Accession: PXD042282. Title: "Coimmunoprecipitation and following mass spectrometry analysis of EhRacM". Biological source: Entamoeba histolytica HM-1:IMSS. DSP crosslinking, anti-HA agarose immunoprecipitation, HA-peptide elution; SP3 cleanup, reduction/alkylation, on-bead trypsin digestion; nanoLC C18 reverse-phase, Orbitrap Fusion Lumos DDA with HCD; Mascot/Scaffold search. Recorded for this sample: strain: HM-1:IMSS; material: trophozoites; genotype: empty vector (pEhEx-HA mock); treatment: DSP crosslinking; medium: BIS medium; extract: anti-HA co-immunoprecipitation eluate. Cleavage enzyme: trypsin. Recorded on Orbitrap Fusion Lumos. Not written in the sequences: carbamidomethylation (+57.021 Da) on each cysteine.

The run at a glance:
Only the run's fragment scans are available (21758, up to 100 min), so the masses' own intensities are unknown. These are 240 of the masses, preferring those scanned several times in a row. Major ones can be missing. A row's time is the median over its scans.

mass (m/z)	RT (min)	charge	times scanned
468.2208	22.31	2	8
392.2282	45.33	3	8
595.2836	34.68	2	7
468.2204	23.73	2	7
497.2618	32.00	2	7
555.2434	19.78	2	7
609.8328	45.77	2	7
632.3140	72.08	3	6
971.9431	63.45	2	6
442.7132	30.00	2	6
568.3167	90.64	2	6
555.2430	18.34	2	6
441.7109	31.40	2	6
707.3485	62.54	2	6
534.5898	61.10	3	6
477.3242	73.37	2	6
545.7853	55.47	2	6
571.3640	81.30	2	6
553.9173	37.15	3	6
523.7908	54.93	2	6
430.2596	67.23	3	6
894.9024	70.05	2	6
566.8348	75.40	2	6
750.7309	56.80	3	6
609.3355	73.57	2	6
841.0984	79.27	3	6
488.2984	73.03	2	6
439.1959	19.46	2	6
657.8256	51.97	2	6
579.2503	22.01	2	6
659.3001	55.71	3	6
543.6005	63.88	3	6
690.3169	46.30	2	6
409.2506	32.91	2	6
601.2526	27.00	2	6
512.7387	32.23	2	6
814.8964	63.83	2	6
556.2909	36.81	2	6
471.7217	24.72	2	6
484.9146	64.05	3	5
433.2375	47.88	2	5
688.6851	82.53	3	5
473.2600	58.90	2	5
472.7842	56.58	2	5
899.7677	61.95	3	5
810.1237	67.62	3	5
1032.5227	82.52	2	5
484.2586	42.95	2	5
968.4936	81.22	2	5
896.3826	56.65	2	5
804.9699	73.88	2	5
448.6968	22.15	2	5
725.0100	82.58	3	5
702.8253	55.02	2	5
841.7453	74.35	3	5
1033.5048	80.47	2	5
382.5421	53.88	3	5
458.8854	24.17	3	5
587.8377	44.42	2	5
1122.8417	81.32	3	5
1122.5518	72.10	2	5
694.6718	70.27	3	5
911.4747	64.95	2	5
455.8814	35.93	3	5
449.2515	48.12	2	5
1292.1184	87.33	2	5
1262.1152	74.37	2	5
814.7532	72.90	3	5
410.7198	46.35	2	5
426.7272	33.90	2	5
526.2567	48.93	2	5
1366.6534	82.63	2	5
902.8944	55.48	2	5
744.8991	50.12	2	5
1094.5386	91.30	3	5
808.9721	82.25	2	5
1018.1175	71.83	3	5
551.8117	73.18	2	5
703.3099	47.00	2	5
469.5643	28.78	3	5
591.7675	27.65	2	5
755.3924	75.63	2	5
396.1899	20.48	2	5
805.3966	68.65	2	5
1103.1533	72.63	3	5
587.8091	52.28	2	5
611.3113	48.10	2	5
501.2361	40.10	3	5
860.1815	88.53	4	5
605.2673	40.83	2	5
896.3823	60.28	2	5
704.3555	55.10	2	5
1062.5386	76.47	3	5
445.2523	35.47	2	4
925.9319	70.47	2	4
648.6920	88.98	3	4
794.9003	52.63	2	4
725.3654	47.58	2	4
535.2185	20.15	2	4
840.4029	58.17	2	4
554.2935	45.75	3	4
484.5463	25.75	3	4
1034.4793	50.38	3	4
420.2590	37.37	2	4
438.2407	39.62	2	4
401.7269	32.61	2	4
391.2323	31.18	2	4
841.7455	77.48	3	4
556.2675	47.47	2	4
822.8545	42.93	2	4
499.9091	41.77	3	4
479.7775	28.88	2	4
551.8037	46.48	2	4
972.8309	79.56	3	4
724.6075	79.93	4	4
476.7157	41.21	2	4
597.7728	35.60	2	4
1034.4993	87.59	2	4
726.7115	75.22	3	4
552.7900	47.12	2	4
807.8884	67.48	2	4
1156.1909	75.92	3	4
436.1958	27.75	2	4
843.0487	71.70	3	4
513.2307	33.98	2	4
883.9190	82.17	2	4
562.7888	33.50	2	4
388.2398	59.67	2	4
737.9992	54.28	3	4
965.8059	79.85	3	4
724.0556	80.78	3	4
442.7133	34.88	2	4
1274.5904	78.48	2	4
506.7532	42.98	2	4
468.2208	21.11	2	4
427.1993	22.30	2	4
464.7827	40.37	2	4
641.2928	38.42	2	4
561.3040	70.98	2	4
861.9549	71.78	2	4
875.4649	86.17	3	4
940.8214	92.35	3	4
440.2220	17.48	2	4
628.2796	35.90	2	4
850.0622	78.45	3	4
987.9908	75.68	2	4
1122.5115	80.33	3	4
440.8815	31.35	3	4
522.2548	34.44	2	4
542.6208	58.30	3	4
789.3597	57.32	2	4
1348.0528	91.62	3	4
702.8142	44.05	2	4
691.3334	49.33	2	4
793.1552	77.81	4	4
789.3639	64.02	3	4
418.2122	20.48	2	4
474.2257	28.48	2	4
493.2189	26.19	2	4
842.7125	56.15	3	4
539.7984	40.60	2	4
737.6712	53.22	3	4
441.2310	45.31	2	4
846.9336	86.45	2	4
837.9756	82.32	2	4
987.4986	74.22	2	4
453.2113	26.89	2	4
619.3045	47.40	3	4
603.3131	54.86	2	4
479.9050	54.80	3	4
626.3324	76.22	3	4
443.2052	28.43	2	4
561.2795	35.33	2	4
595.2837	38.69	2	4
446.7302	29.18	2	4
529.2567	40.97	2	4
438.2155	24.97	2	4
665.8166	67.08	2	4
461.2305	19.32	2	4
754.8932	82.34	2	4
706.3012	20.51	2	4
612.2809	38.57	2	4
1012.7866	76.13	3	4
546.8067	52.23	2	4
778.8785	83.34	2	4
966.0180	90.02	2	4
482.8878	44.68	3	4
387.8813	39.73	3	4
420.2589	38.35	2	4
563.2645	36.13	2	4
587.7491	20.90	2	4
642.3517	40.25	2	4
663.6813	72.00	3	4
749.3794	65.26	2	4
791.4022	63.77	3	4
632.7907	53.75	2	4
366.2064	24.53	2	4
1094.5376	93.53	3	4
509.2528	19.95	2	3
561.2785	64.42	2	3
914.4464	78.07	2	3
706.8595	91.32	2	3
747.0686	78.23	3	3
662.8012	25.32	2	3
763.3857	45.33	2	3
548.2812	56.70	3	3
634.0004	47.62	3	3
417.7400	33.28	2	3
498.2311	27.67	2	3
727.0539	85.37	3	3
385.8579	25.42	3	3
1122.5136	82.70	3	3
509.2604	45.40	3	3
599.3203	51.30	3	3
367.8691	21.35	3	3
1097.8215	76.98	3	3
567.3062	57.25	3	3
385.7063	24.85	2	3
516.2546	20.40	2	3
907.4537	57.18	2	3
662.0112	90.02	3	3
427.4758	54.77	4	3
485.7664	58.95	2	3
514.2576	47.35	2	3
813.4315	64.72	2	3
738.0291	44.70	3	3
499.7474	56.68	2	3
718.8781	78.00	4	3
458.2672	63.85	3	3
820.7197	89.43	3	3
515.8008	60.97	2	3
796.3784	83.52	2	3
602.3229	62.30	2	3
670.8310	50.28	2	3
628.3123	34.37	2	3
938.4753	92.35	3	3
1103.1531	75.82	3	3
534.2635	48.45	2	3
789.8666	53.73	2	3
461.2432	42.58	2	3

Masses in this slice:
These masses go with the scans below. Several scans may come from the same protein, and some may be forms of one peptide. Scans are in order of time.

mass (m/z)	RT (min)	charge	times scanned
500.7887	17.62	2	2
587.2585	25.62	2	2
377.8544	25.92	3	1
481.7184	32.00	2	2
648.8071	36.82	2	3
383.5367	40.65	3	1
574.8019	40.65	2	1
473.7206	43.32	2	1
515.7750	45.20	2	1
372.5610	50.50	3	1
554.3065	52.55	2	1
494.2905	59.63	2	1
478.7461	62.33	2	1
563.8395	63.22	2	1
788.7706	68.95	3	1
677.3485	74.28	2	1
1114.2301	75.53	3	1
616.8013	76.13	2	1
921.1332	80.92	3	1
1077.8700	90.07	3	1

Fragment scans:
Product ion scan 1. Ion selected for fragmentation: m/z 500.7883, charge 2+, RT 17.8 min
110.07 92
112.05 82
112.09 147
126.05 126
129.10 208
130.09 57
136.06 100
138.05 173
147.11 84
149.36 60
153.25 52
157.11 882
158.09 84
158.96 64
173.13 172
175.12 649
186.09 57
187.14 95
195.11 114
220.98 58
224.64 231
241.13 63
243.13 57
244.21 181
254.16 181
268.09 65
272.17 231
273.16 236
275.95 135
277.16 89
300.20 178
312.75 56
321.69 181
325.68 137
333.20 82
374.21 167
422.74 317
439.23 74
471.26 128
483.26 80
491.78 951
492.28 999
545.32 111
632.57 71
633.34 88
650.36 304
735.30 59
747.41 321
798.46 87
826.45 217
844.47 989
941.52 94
Annotation: 175.12: y_1 | 277.16: y_5^2 | 650.36: y_6 | 325.68: y_6^2 | 747.41: y_7 | 374.21: y_7^2 | 844.47: y_8 | 422.74: y_8^2 | 254.16: b_2 | 224.64: b_4^2 | 545.32: b_5 | 273.16: b_5^2 | 321.69: b_6^2 | 826.45: b_8 | 157.11: y_1-H2O | 158.09: y_1-NH3 | 439.23: y_4-NH3 | 633.34: y_6-NH3 | 333.20: b_3-H2O | 798.46: a_8 | 491.78: precursor-H2O^2 | 492.28: precursor-NH3^2 | 195.11: internal PP | 112.09: imm(R-NH3)
Possible peptides:
1) RPPPPPPSR (99%)

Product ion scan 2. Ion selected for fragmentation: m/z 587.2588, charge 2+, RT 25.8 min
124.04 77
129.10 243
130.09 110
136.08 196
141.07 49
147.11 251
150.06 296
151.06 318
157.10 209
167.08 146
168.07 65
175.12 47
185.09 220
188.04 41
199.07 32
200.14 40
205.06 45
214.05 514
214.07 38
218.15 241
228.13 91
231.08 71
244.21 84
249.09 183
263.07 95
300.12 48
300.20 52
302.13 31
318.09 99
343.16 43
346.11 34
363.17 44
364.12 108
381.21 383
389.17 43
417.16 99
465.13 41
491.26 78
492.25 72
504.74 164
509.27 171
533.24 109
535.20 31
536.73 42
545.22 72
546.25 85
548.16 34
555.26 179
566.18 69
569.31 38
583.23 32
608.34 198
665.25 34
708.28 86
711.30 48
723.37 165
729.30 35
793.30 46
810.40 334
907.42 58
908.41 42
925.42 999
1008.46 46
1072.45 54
Annotation: 147.11: y_1 | 218.15: y_2 | 381.21: y_3 | 509.27: y_4 | 608.34: y_5 | 723.37: y_6 | 810.40: y_7 | 925.42: y_8 | 1072.45: y_9 | 536.73: y_9^2 | 249.09: b_2 | 364.12: b_3 | 566.18: b_5 | 665.25: b_6 | 793.30: b_7 | 129.10: y_1-H2O | 130.09: y_1-NH3 | 200.14: y_2-H2O | 491.26: y_4-H2O | 492.25: y_4-NH3 | 907.42: y_8-H2O | 908.41: y_8-NH3 | 1008.46: y_9-CH4SO | 504.74: y_9-CH4SO^2 | 185.09: b_2-CH4SO | 231.08: b_2-H2O | 300.12: b_3-CH4SO | 346.11: b_3-H2O | 548.16: b_5-H2O | 729.30: b_7-CH4SO | 555.26: precursor-CH4SO^2 | 228.13: internal VQ | 263.07: internal M[Oxidation]D | 302.13: internal SDV | 318.09: internal DSD | 343.16: internal DVQ | 363.17: internal QYA | 417.16: internal DSDV | 465.13: internal M[Oxidation]DSD | 136.08: imm(Y)
Possible peptides:
1) TM[Oxidation]DSDVQYAK (99%)

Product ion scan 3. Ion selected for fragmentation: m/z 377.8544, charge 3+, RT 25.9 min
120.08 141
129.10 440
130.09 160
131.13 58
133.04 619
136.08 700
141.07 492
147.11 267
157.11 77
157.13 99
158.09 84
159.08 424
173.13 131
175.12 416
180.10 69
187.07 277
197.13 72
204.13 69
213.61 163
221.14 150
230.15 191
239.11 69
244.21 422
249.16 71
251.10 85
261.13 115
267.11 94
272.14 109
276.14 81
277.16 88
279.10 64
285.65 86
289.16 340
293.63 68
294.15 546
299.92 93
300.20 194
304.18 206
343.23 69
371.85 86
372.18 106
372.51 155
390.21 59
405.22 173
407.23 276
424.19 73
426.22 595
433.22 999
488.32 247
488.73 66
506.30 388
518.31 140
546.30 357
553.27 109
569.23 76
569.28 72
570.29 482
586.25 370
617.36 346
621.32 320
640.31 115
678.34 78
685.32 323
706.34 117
Annotation: 175.12: y_1 | 289.16: y_2 | 426.22: y_3 | 213.61: y_3^2 | 586.25: y_4 | 293.63: y_4^2 | 304.18: b_2 | 433.22: b_3 | 546.30: b_4 | 706.34: b_5 | 157.11: y_1-H2O | 158.09: y_1-NH3 | 272.14: y_2-NH3 | 569.23: y_4-NH3 | 405.22: a_3 | 518.31: a_4 | 678.34: a_5 | 371.85: precursor-H2O^3 | 372.18: precursor-NH3^3 | 120.08: imm(F) | 133.04: imm(C(cam))
Possible peptides:
1) RFEICHNR (99%)

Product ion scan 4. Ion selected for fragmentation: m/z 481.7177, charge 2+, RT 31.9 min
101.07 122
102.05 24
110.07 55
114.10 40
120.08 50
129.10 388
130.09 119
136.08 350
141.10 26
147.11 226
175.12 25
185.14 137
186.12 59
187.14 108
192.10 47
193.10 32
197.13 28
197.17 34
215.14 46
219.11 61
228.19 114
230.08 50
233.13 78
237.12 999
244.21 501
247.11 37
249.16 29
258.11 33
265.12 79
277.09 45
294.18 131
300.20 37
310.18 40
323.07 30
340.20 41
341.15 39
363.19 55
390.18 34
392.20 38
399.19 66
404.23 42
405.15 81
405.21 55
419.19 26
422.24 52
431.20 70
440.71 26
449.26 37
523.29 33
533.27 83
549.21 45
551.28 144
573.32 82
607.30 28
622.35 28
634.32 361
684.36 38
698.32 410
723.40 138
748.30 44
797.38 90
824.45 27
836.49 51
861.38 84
Annotation: 147.11: y_1 | 294.18: y_2 | 422.24: y_3 | 551.28: y_4 | 698.32: y_5 | 861.38: y_6 | 431.20: y_6^2 | 265.12: b_2 | 129.10: y_1-H2O | 130.09: y_1-NH3 | 404.23: y_3-H2O | 405.21: y_3-NH3 | 533.27: y_4-H2O | 634.32: y_5-CH4SO | 341.15: y_5-NH3^2 | 797.38: y_6-CH4SO | 399.19: y_6-CH4SO^2 | 247.11: b_2-H2O | 237.12: a_2 | 258.11: internal EQ | 277.09: internal M[Oxidation]E | 405.15: internal M[Oxidation]EQ | 101.07: imm(Q) | 102.05: imm(E) | 120.08: imm(F) | 136.08: imm(Y)
Possible peptides:
1) TYM[Oxidation]EQFK (99%)

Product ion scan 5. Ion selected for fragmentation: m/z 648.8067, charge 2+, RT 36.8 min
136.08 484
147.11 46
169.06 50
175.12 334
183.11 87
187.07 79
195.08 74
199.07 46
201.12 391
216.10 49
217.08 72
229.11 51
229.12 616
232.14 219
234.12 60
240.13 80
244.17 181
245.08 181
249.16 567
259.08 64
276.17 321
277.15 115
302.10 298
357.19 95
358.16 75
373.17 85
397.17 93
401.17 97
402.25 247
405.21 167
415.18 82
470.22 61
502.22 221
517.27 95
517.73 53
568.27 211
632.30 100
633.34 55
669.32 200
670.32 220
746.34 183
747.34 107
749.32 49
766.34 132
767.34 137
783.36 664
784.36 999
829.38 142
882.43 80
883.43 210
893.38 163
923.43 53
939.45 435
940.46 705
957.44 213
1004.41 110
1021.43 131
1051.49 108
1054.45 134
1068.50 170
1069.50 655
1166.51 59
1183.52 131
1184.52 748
Annotation: 175.12: y_1 | 276.17: y_2 | 405.21: y_3 | 568.27: y_4 | 669.32: y_5 | 783.36: y_6 | 882.43: y_7 | 939.45: y_8 | 1068.50: y_9 | 1183.52: y_10 | 229.12: b_2 | 358.16: b_3 | 415.18: b_4 | 766.34: y_6-NH3 | 397.17: b_4-H2O | 201.12: a_2 | 302.10: internal DEG | 401.17: internal DEGV | 136.08: imm(Y)
Possible peptides:
1) IDEGVNTYETR (99%)
Looks chimeric with: YIQM[Oxidation]NDDGIGR, charge 2, m/z 649.29; its peaks: 232.14: y_2 | 277.15: b_2 | 402.25: y_4 | 517.27: y_5 | 632.30: y_6 | 746.34: y_7 | 893.38: y_8 | 1021.43: y_9

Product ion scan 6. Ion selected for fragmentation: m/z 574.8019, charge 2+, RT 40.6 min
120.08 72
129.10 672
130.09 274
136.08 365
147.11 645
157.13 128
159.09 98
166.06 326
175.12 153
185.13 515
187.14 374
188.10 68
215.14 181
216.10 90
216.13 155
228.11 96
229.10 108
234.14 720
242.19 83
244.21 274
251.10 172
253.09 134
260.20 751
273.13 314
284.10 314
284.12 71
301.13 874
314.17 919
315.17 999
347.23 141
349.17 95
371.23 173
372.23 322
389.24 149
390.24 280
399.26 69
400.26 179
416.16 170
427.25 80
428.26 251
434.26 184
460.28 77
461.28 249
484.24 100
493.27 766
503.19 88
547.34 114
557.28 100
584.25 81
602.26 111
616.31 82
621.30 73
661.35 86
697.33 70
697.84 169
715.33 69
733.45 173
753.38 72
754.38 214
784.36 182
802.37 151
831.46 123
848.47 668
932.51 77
Annotation: 147.11: y_1 | 234.14: y_2 | 347.23: y_3 | 434.26: y_4 | 547.34: y_5 | 733.45: y_7 | 848.47: y_8 | 493.27: y_9^2 | 301.13: b_2 | 416.16: b_3 | 503.19: b_4 | 602.26: b_5 | 802.37: b_7 | 129.10: y_1-H2O | 130.09: y_1-NH3 | 216.13: y_2-H2O | 584.25: b_5-H2O | 697.33: b_6-H2O | 349.17: b_6-H2O^2 | 784.36: b_7-H2O | 273.13: a_2 | 253.09: internal HD | 136.08: imm(Y)
Possible peptides:
1) YHDSVLSISK (99%)

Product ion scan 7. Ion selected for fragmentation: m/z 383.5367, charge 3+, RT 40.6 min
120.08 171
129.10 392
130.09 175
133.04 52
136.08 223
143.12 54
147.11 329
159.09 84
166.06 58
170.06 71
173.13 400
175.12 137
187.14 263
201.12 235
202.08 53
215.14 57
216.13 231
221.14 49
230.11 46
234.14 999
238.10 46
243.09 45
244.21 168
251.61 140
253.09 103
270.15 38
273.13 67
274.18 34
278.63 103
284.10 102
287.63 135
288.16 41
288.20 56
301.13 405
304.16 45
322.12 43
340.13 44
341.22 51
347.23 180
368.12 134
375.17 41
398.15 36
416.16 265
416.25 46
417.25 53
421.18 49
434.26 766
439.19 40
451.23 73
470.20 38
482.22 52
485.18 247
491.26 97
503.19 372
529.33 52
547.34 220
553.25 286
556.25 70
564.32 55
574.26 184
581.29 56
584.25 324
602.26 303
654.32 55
Same neutral mass as scan 6, at another charge and at about the same time. Recurring here: that scan's b_3, b_4, b_5, y_1, y_2, y_3, y_4 and y_5.
Annotation: 147.11: y_1 | 234.14: y_2 | 347.23: y_3 | 434.26: y_4 | 547.34: y_5 | 274.18: y_5^2 | 301.13: b_2 | 416.16: b_3 | 503.19: b_4 | 602.26: b_5 | 129.10: y_1-H2O | 130.09: y_1-NH3 | 216.13: y_2-H2O | 416.25: y_4-H2O | 529.33: y_5-H2O | 398.15: b_3-H2O | 485.18: b_4-H2O | 243.09: b_4-H2O^2 | 584.25: b_5-H2O | 273.13: a_2 | 574.26: a_5 | 173.13: internal LS-CO | 201.12: internal LS | 253.09: internal HD | 270.15: internal SIS-H2O | 288.16: internal SIS | 322.12: internal HDS-H2O | 340.13: internal HDS | 439.19: internal HDSV | 136.08: imm(Y)
Possible peptides:
1) YHDSVLSISK (99%)

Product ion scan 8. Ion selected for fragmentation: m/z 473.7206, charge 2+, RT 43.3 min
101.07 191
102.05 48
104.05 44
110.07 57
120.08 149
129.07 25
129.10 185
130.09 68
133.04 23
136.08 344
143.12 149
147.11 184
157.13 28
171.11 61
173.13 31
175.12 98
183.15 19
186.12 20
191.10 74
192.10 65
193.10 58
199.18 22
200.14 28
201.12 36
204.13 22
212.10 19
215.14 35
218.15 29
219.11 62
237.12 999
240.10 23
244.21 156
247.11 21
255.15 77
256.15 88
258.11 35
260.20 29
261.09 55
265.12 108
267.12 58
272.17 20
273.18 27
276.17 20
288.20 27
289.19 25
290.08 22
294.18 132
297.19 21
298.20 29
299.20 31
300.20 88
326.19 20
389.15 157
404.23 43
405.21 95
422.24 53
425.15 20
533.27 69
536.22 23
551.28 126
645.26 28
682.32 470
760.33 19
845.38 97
Against scan 4, this peptide measures about 15.99 Da lighter. The peaks in common include scan 4's b_2, y_1, y_2, y_3 and y_4. Moved by the same mass: scan 4's y_5 to 682.32, y_6 to 845.38.
Annotation: 147.11: y_1 | 294.18: y_2 | 422.24: y_3 | 551.28: y_4 | 682.32: y_5 | 845.38: y_6 | 265.12: b_2 | 129.10: y_1-H2O | 130.09: y_1-NH3 | 276.17: y_2-H2O | 404.23: y_3-H2O | 405.21: y_3-NH3 | 533.27: y_4-H2O | 247.11: b_2-H2O | 237.12: a_2 | 240.10: internal EQ-H2O | 258.11: internal EQ | 261.09: internal ME | 389.15: internal MEQ | 536.22: internal MEQF | 101.07: imm(Q) | 102.05: imm(E) | 104.05: imm(M) | 120.08: imm(F) | 136.08: imm(Y)
Possible peptides:
1) TYMEQFK (99%)

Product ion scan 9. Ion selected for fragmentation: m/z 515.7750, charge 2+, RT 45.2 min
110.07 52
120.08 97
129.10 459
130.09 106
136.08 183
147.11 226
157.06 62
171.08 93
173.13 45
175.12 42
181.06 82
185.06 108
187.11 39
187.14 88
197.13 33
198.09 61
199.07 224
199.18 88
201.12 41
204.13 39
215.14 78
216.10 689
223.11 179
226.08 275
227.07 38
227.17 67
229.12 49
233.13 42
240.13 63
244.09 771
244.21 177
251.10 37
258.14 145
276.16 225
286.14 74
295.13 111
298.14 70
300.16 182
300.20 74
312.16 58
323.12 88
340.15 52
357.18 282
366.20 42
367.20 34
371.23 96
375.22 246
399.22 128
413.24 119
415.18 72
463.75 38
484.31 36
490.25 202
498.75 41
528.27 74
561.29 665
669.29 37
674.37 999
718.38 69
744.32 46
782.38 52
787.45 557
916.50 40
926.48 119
Annotation: 147.11: y_1 | 276.16: y_2 | 375.22: y_3 | 490.25: y_4 | 561.29: y_5 | 674.37: y_6 | 787.45: y_7 | 916.50: y_8 | 244.09: b_2 | 357.18: b_3 | 129.10: y_1-H2O | 130.09: y_1-NH3 | 258.14: y_2-H2O | 226.08: b_2-H2O | 227.07: b_2-NH3 | 340.15: b_3-NH3 | 216.10: a_2 | 199.18: internal II-CO | 201.12: internal VE-CO | 227.17: internal II | 229.12: internal VE | 286.14: internal ADV | 300.16: internal IAD | 399.22: internal IADV | 413.24: internal IIAD | 415.18: internal ADVE
Possible peptides:
1) NEIIADVEK (99%)

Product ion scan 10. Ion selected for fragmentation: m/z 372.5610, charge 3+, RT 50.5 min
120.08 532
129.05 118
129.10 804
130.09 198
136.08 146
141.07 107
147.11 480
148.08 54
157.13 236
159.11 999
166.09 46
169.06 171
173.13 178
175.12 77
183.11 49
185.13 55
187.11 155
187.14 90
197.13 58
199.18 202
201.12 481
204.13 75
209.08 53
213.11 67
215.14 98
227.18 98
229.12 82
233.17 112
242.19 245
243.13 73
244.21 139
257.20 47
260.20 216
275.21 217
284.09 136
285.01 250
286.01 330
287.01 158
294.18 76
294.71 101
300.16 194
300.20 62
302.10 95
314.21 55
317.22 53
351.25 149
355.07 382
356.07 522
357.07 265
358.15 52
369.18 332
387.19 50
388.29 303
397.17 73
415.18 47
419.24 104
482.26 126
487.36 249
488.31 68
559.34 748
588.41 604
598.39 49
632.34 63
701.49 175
Annotation: 147.11: y_1 | 275.21: y_2 | 388.29: y_3 | 487.36: y_4 | 588.41: y_5 | 294.71: y_5^2 | 701.49: y_6 | 351.25: y_6^2 | 302.10: b_3 | 415.18: b_4 | 129.10: y_1-H2O | 130.09: y_1-NH3 | 257.20: y_2-H2O | 169.06: b_2-H2O | 284.09: b_3-H2O | 397.17: b_4-H2O | 387.19: a_4 | 314.21: internal ITV
Possible peptides:
1) EGDIITVLKK (99%)

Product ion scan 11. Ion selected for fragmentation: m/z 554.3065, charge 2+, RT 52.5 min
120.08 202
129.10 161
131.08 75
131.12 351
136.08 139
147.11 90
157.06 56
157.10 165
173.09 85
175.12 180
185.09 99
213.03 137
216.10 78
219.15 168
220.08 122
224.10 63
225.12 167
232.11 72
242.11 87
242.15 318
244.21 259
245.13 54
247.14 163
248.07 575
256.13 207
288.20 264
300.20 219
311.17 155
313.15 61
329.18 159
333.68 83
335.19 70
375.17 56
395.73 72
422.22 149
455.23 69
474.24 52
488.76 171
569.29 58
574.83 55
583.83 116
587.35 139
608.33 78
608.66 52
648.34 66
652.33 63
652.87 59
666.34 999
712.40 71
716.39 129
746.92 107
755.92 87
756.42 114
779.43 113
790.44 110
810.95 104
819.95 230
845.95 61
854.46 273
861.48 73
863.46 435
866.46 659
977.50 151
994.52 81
Annotation: 147.11: y_1 | 335.19: y_3 | 422.22: y_4 | 569.29: y_5 | 666.34: y_6 | 333.68: y_6^2 | 779.43: y_7 | 866.46: y_8 | 994.52: y_9 | 242.15: b_2 | 329.18: b_3 | 129.10: y_1-H2O | 648.34: y_6-H2O | 977.50: y_9-NH3 | 488.76: y_9-H2O^2 | 225.12: b_2-NH3 | 311.17: b_3-H2O | 120.08: imm(F)
Possible peptides:
1) IQSLPFSSTK (99%)

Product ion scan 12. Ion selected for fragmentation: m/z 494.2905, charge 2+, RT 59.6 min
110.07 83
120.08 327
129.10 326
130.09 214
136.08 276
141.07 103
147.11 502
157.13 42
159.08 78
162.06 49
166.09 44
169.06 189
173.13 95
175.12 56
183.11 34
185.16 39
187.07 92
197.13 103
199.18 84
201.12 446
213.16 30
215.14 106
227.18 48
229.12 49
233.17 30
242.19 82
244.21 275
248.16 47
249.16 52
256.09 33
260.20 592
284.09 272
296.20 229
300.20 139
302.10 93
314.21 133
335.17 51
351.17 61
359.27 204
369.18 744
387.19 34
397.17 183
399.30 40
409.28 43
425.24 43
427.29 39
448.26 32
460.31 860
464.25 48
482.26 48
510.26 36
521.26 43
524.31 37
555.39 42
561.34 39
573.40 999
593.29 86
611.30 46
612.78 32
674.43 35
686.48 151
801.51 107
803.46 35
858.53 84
Relative to scan 10, this peptide measures about 128.09 Da lighter. The peaks in common include scan 10's b_3 and y_1. Moved by the same mass: scan 10's y_3 to 260.20 (y_2 here), y_4 to 359.27 (y_3 here), y_5 to 460.31 (y_4 here), y_6 to 573.40 (y_5 here).
Annotation: 147.11: y_1 | 260.20: y_2 | 359.27: y_3 | 460.31: y_4 | 573.40: y_5 | 686.48: y_6 | 801.51: y_7 | 858.53: y_8 | 187.07: b_2 | 302.10: b_3 | 129.10: y_1-H2O | 130.09: y_1-NH3 | 242.19: y_2-H2O | 555.39: y_5-H2O | 169.06: b_2-H2O | 284.09: b_3-H2O | 397.17: b_4-H2O | 510.26: b_5-H2O | 611.30: b_6-H2O | 159.08: a_2 | 173.13: internal TV-CO | 183.11: internal TV-H2O | 185.16: internal VL-CO | 197.13: internal IT-H2O | 199.18: internal II-CO | 201.12: internal TV | 213.16: internal VL | 215.14: internal IT | 227.18: internal II | 229.12: internal DI | 296.20: internal ITV-H2O | 314.21: internal ITV | 427.29: internal IITV
Possible peptides:
1) EGDIITVLK (99%)

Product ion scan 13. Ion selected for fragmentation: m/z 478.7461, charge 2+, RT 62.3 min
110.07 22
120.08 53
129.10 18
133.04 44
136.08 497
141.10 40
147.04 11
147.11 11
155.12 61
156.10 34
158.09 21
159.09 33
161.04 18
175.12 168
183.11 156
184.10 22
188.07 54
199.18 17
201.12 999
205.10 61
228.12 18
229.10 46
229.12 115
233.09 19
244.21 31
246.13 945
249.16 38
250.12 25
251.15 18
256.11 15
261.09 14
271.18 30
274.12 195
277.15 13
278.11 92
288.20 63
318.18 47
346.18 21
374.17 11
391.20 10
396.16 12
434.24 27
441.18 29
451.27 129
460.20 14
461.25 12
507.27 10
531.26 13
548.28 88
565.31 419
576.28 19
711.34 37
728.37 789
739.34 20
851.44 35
Annotation: 175.12: y_1 | 288.20: y_2 | 451.27: y_3 | 565.31: y_4 | 728.37: y_5 | 229.12: b_2 | 158.09: y_1-NH3 | 271.18: y_2-NH3 | 434.24: y_3-NH3 | 548.28: y_4-NH3 | 711.34: y_5-NH3 | 374.17: b_3-H2O | 201.12: a_2 | 249.16: internal LY-CO | 250.12: internal YN-CO | 277.15: internal LY | 278.11: internal YN | 391.20: internal LYN | 441.18: internal YNY | 136.08: imm(Y)
Possible peptides:
1) DLYNYLR (99%)

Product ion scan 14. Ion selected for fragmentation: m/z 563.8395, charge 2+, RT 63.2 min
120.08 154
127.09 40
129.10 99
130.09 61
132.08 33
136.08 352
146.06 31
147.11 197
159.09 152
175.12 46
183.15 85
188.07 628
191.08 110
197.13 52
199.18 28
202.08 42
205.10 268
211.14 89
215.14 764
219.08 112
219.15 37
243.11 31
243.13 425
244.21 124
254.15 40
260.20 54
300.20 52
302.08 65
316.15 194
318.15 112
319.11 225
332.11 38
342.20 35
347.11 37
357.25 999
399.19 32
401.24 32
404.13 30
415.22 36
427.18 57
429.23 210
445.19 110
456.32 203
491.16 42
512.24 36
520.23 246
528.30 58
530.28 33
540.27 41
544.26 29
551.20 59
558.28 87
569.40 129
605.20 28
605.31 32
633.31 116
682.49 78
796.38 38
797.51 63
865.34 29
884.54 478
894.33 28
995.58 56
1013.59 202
Annotation: 147.11: y_1 | 260.20: y_2 | 357.25: y_3 | 456.32: y_4 | 569.40: y_5 | 682.49: y_6 | 797.51: y_7 | 884.54: y_8 | 1013.59: y_9 | 243.13: b_2 | 445.19: b_4 | 558.28: b_5 | 129.10: y_1-H2O | 130.09: y_1-NH3 | 995.58: y_9-H2O | 427.18: b_4-H2O | 540.27: b_5-H2O | 215.14: a_2 | 530.28: a_5 | 183.15: internal PL-CO | 197.13: internal VP | 211.14: internal PL | 316.15: internal SDI | 332.11: internal ESD | 342.20: internal DII | 429.23: internal SDII
Possible peptides:
1) IESDIIVPLK (99%)

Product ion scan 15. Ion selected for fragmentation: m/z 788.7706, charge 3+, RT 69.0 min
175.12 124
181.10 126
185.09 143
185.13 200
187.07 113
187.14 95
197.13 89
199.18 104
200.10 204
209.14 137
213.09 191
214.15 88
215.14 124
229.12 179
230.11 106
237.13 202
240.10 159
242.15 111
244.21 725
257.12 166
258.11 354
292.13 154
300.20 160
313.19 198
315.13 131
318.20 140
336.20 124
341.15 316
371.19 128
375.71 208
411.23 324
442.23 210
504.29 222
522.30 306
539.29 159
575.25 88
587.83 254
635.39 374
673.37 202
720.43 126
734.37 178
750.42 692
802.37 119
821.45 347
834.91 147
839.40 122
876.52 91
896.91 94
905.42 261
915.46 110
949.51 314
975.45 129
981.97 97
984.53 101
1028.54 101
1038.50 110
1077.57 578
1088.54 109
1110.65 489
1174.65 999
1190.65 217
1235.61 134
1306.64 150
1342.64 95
Annotation: 187.14: y_3^2 | 720.43: y_6 | 876.52: y_8 | 1174.65: y_11 | 587.83: y_11^2 | 237.13: b_2 | 336.20: b_3 | 522.30: b_5 | 635.39: b_6 | 318.20: b_6^2 | 750.42: b_7 | 375.71: b_7^2 | 821.45: b_8 | 411.23: b_8^2 | 949.51: b_9 | 1077.57: b_10 | 539.29: b_10^2 | 1190.65: b_11 | 1110.65: y_11-CH4SO | 504.29: b_5-H2O | 209.14: a_2 | 185.09: internal PS | 187.07: internal DA | 200.10: internal AQ | 214.15: internal QI-CO | 229.12: internal ID | 242.15: internal QI | 257.12: internal QQ | 315.13: internal DAQ
Possible peptides:
1) HVVSVIDAQQIPSNGVTM[Oxidation]VLIK (99%)

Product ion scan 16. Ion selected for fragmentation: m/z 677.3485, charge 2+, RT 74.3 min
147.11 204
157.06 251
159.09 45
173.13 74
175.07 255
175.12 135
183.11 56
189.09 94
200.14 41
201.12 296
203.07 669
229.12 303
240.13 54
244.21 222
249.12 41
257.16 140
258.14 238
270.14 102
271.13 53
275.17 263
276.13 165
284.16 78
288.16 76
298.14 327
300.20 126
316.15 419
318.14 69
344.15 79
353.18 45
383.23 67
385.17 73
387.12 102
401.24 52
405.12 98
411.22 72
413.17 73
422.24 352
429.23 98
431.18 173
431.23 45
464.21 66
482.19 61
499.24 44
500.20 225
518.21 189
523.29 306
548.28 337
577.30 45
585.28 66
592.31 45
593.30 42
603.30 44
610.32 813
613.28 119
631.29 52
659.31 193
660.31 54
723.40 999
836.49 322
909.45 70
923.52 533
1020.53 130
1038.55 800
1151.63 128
Annotation: 147.11: y_1 | 275.17: y_2 | 422.24: y_3 | 523.29: y_4 | 610.32: y_5 | 723.40: y_6 | 836.49: y_7 | 923.52: y_8 | 1038.55: y_9 | 1151.63: y_10 | 203.07: b_2 | 316.15: b_3 | 431.18: b_4 | 518.21: b_5 | 631.29: b_6 | 257.16: y_2-H2O | 258.14: y_2-NH3 | 592.31: y_5-H2O | 593.30: y_5-NH3 | 1020.53: y_9-H2O | 298.14: b_3-H2O | 413.17: b_4-H2O | 500.20: b_5-H2O | 613.28: b_6-H2O | 175.07: a_2 | 288.16: a_3 | 603.30: a_6 | 173.13: internal SI-CO | 183.11: internal SI-H2O | 189.09: internal ST | 201.12: internal SI | 229.12: internal DI | 249.12: internal TF | 276.13: internal FQ | 344.15: internal DID | 401.24: internal SIIS | 429.23: internal IDSI | 464.21: internal STFQ
Possible peptides:
1) SDIDSIISTFQK (99%)

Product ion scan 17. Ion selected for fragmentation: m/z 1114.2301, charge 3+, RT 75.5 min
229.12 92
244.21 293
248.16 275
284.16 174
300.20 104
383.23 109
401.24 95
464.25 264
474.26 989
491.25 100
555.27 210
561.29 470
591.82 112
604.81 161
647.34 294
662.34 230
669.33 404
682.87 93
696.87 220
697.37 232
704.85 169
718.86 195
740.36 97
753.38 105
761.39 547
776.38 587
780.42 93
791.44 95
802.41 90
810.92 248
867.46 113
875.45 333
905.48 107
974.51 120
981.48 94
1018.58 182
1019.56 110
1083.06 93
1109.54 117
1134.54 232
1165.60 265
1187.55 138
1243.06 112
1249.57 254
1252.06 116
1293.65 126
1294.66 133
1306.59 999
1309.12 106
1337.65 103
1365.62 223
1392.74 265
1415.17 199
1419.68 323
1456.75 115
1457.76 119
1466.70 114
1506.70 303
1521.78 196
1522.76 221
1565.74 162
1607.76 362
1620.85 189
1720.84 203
Annotation: 248.16: y_2 | 474.26: y_4 | 561.29: y_5 | 662.34: y_6 | 776.38: y_7 | 875.45: y_8 | 974.51: y_9 | 1134.54: y_10 | 1249.57: y_11 | 1306.59: y_12 | 1419.68: y_13 | 1506.70: y_14 | 1607.76: y_15 | 1720.84: y_16 | 383.23: b_4 | 791.44: b_8 | 905.48: b_9 | 1018.58: b_10 | 1165.60: b_11 | 1293.65: b_12 | 647.34: b_12^2 | 1392.74: b_13 | 696.87: b_13^2 | 1521.78: b_14 | 761.39: b_14^2 | 1620.85: b_15 | 810.92: b_15^2 | 867.46: b_16^2 | 229.12: y_4-NH3^2 | 1457.76: b_14-CH4SO | 802.41: b_15-NH3^2 | 401.24: internal VLTS | 697.37: b_13^2+i | 1294.66: b_12+i
Possible peptides:
1) LAPTVHATNLM[Oxidation]QVEVLTSLGDCVVNTSPETK (99%)

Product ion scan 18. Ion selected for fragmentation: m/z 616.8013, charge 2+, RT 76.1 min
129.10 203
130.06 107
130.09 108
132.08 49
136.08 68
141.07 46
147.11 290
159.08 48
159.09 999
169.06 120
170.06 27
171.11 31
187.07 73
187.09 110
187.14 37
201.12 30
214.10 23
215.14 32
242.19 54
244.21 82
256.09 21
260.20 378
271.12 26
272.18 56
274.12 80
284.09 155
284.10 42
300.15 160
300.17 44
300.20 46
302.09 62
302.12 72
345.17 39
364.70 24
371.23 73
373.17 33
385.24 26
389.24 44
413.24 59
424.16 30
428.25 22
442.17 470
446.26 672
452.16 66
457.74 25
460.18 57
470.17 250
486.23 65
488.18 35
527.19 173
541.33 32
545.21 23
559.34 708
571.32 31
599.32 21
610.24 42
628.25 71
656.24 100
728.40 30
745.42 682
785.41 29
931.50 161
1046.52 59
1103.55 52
Annotation: 147.11: y_1 | 260.20: y_2 | 389.24: y_3 | 446.26: y_4 | 559.34: y_5 | 745.42: y_6 | 931.50: y_7 | 1046.52: y_8 | 1103.55: y_9 | 187.07: b_2 | 302.09: b_3 | 129.10: y_1-H2O | 130.09: y_1-NH3 | 242.19: y_2-H2O | 371.23: y_3-H2O | 428.25: y_4-H2O | 541.33: y_5-H2O | 728.40: y_6-NH3 | 364.70: y_6-NH3^2 | 457.74: y_7-NH3^2 | 169.06: b_2-H2O | 284.09: b_3-H2O | 470.17: b_4-H2O | 656.24: b_5-H2O | 159.08: a_2 | 171.11: internal LG | 272.18: internal WL-CO | 300.15: internal LGE | 300.17: internal WL | 345.17: internal WW-CO | 373.17: internal WW | 413.24: internal LGEL | 486.23: internal WLGE | 159.09: imm(W)
Possible peptides:
1) EGDWWLGELK (99%)

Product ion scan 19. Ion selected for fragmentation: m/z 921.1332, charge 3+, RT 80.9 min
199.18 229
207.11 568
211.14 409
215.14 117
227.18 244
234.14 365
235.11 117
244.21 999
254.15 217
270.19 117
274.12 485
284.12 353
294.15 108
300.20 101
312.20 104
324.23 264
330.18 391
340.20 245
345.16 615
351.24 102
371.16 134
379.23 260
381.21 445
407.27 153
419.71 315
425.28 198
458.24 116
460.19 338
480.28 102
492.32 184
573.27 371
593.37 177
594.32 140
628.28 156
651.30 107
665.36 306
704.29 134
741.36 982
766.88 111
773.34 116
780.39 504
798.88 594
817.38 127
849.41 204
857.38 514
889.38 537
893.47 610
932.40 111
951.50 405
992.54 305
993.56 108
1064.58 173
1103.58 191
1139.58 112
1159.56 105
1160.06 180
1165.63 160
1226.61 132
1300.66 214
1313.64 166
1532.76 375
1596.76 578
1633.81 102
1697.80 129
Annotation: 234.14: y_2 | 381.21: y_3 | 480.28: y_4 | 594.32: y_5 | 665.36: y_6 | 780.39: y_7 | 893.47: y_8 | 992.54: y_9 | 1139.58: y_10 | 1226.61: y_11 | 1313.64: y_12 | 1596.76: y_15 | 798.88: y_15^2 | 1697.80: y_16 | 849.41: y_16^2 | 274.12: b_2 | 345.16: b_3 | 458.24: b_4 | 573.27: b_5 | 741.36: b_7 | 951.50: b_9 | 1064.58: b_10 | 1165.63: b_11 | 1532.76: y_15-CH4SO | 766.88: y_15-CH4SO^2 | 1633.81: y_16-CH4SO | 199.18: internal II-CO | 207.11: internal FS-CO | 211.14: internal PI | 215.14: internal IT | 227.18: internal II | 235.11: internal FS | 284.12: internal DPA | 324.23: internal PII | 371.16: internal PGES | 379.23: internal PAPI | 425.28: internal PIIT | 460.19: internal CALD | 492.32: internal PAPII | 593.37: internal PAPIIT
Possible peptides:
1) ICALDPAPIITPGESSM[Oxidation]VIDANVFSK (99%)

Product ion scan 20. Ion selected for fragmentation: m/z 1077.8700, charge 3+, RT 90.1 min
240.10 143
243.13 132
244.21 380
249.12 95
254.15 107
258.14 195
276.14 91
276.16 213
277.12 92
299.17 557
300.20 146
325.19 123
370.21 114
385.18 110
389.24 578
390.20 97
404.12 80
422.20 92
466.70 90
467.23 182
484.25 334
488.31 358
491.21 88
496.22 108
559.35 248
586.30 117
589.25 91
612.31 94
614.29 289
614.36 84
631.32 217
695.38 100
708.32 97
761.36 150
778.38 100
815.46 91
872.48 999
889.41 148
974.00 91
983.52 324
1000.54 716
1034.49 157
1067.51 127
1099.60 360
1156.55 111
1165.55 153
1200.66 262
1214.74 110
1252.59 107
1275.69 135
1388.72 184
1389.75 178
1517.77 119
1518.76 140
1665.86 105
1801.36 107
Annotation: 276.16: y_2 | 389.24: y_3 | 488.31: y_4 | 559.35: y_5 | 815.46: y_7 | 872.48: y_8 | 1000.54: y_9 | 1099.60: y_10 | 1200.66: y_11 | 1388.72: y_13 | 1517.77: y_14 | 299.17: b_3 | 370.21: b_4 | 484.25: b_5 | 631.32: b_6 | 778.38: b_7 | 1034.49: b_9 | 1165.55: b_10 | 1252.59: b_11 | 258.14: y_2-H2O | 983.52: y_9-NH3 | 467.23: b_5-NH3 | 614.29: b_6-NH3 | 761.36: b_7-NH3 | 889.41: b_8-NH3 | 243.13: internal LE | 249.12: internal TF | 276.14: internal FQ | 277.12: internal FE | 385.18: internal GQQA
Possible peptides:
1) ANLANFFQQMSTLTFETSTVQGQQAVLEK (99%)

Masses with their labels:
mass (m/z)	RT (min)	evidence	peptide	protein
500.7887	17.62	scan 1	RPPPPPPSR	SH3 domain protein (C4M9I2)
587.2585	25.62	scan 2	TM[Oxidation]DSDVQYAK	SH3 domain protein (C4M9I2)
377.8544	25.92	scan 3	RFEICHNR	SH3 domain protein (C4M9I2)
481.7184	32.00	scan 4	TYM[Oxidation]EQFK	SH3 domain protein (C4M9I2)
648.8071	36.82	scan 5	IDEGVNTYETR	SH3 domain protein (C4M9I2)
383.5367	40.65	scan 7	YHDSVLSISK	SH3 domain protein (C4M9I2)
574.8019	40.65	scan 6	YHDSVLSISK	SH3 domain protein (C4M9I2)
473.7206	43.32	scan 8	TYMEQFK	SH3 domain protein (C4M9I2)
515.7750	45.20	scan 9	NEIIADVEK	SH3 domain protein (C4M9I2)
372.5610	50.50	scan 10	EGDIITVLKK	SH3 domain protein (C4M9I2)
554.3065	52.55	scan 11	IQSLPFSSTK	Nuclear transport factor 2 (C4LVA2)
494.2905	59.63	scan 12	EGDIITVLK	SH3 domain protein (C4M9I2)
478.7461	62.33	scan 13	DLYNYLR	SH3 domain protein (C4M9I2)
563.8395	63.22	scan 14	IESDIIVPLK	SH3 domain protein (C4M9I2)
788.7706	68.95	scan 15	HVVSVIDAQQIPSNGVTM[Oxidation]VLIK	Nuclear transport factor 2 (C4LVA2)
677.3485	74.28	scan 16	SDIDSIISTFQK	SH3 domain protein (C4M9I2)
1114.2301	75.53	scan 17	LAPTVHATNLM[Oxidation]QVEVLTSLGDCVVNTSPETK	SH3 domain protein (C4M9I2)
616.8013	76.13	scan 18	EGDWWLGELK	SH3 domain protein (C4M9I2)
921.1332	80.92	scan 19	ICALDPAPIITPGESSM[Oxidation]VIDANVFSK	SH3 domain protein (C4M9I2)
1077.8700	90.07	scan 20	ANLANFFQQMSTLTFETSTVQGQQAVLEK	Nuclear transport factor 2 (C4LVA2)

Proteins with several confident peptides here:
- Scans 1, 2, 3, 4, 5, 6, 7, 8, 9, 10, 12, 13, 14, 16, 17, 18 and 19: 15 peptides of SH3 domain protein (EHI_187770, C4M9I2). These scans cover residues 25-34, 54-124, 129-136, 143-152, 173-188, 231-256, 296-304 and 326-345 of its 359 residues.
- Scans 11, 15 and 20: 3 peptides of Nuclear transport factor 2 (EHI_182470, C4LVA2). These scans cover residues 26-86 of its 126 residues.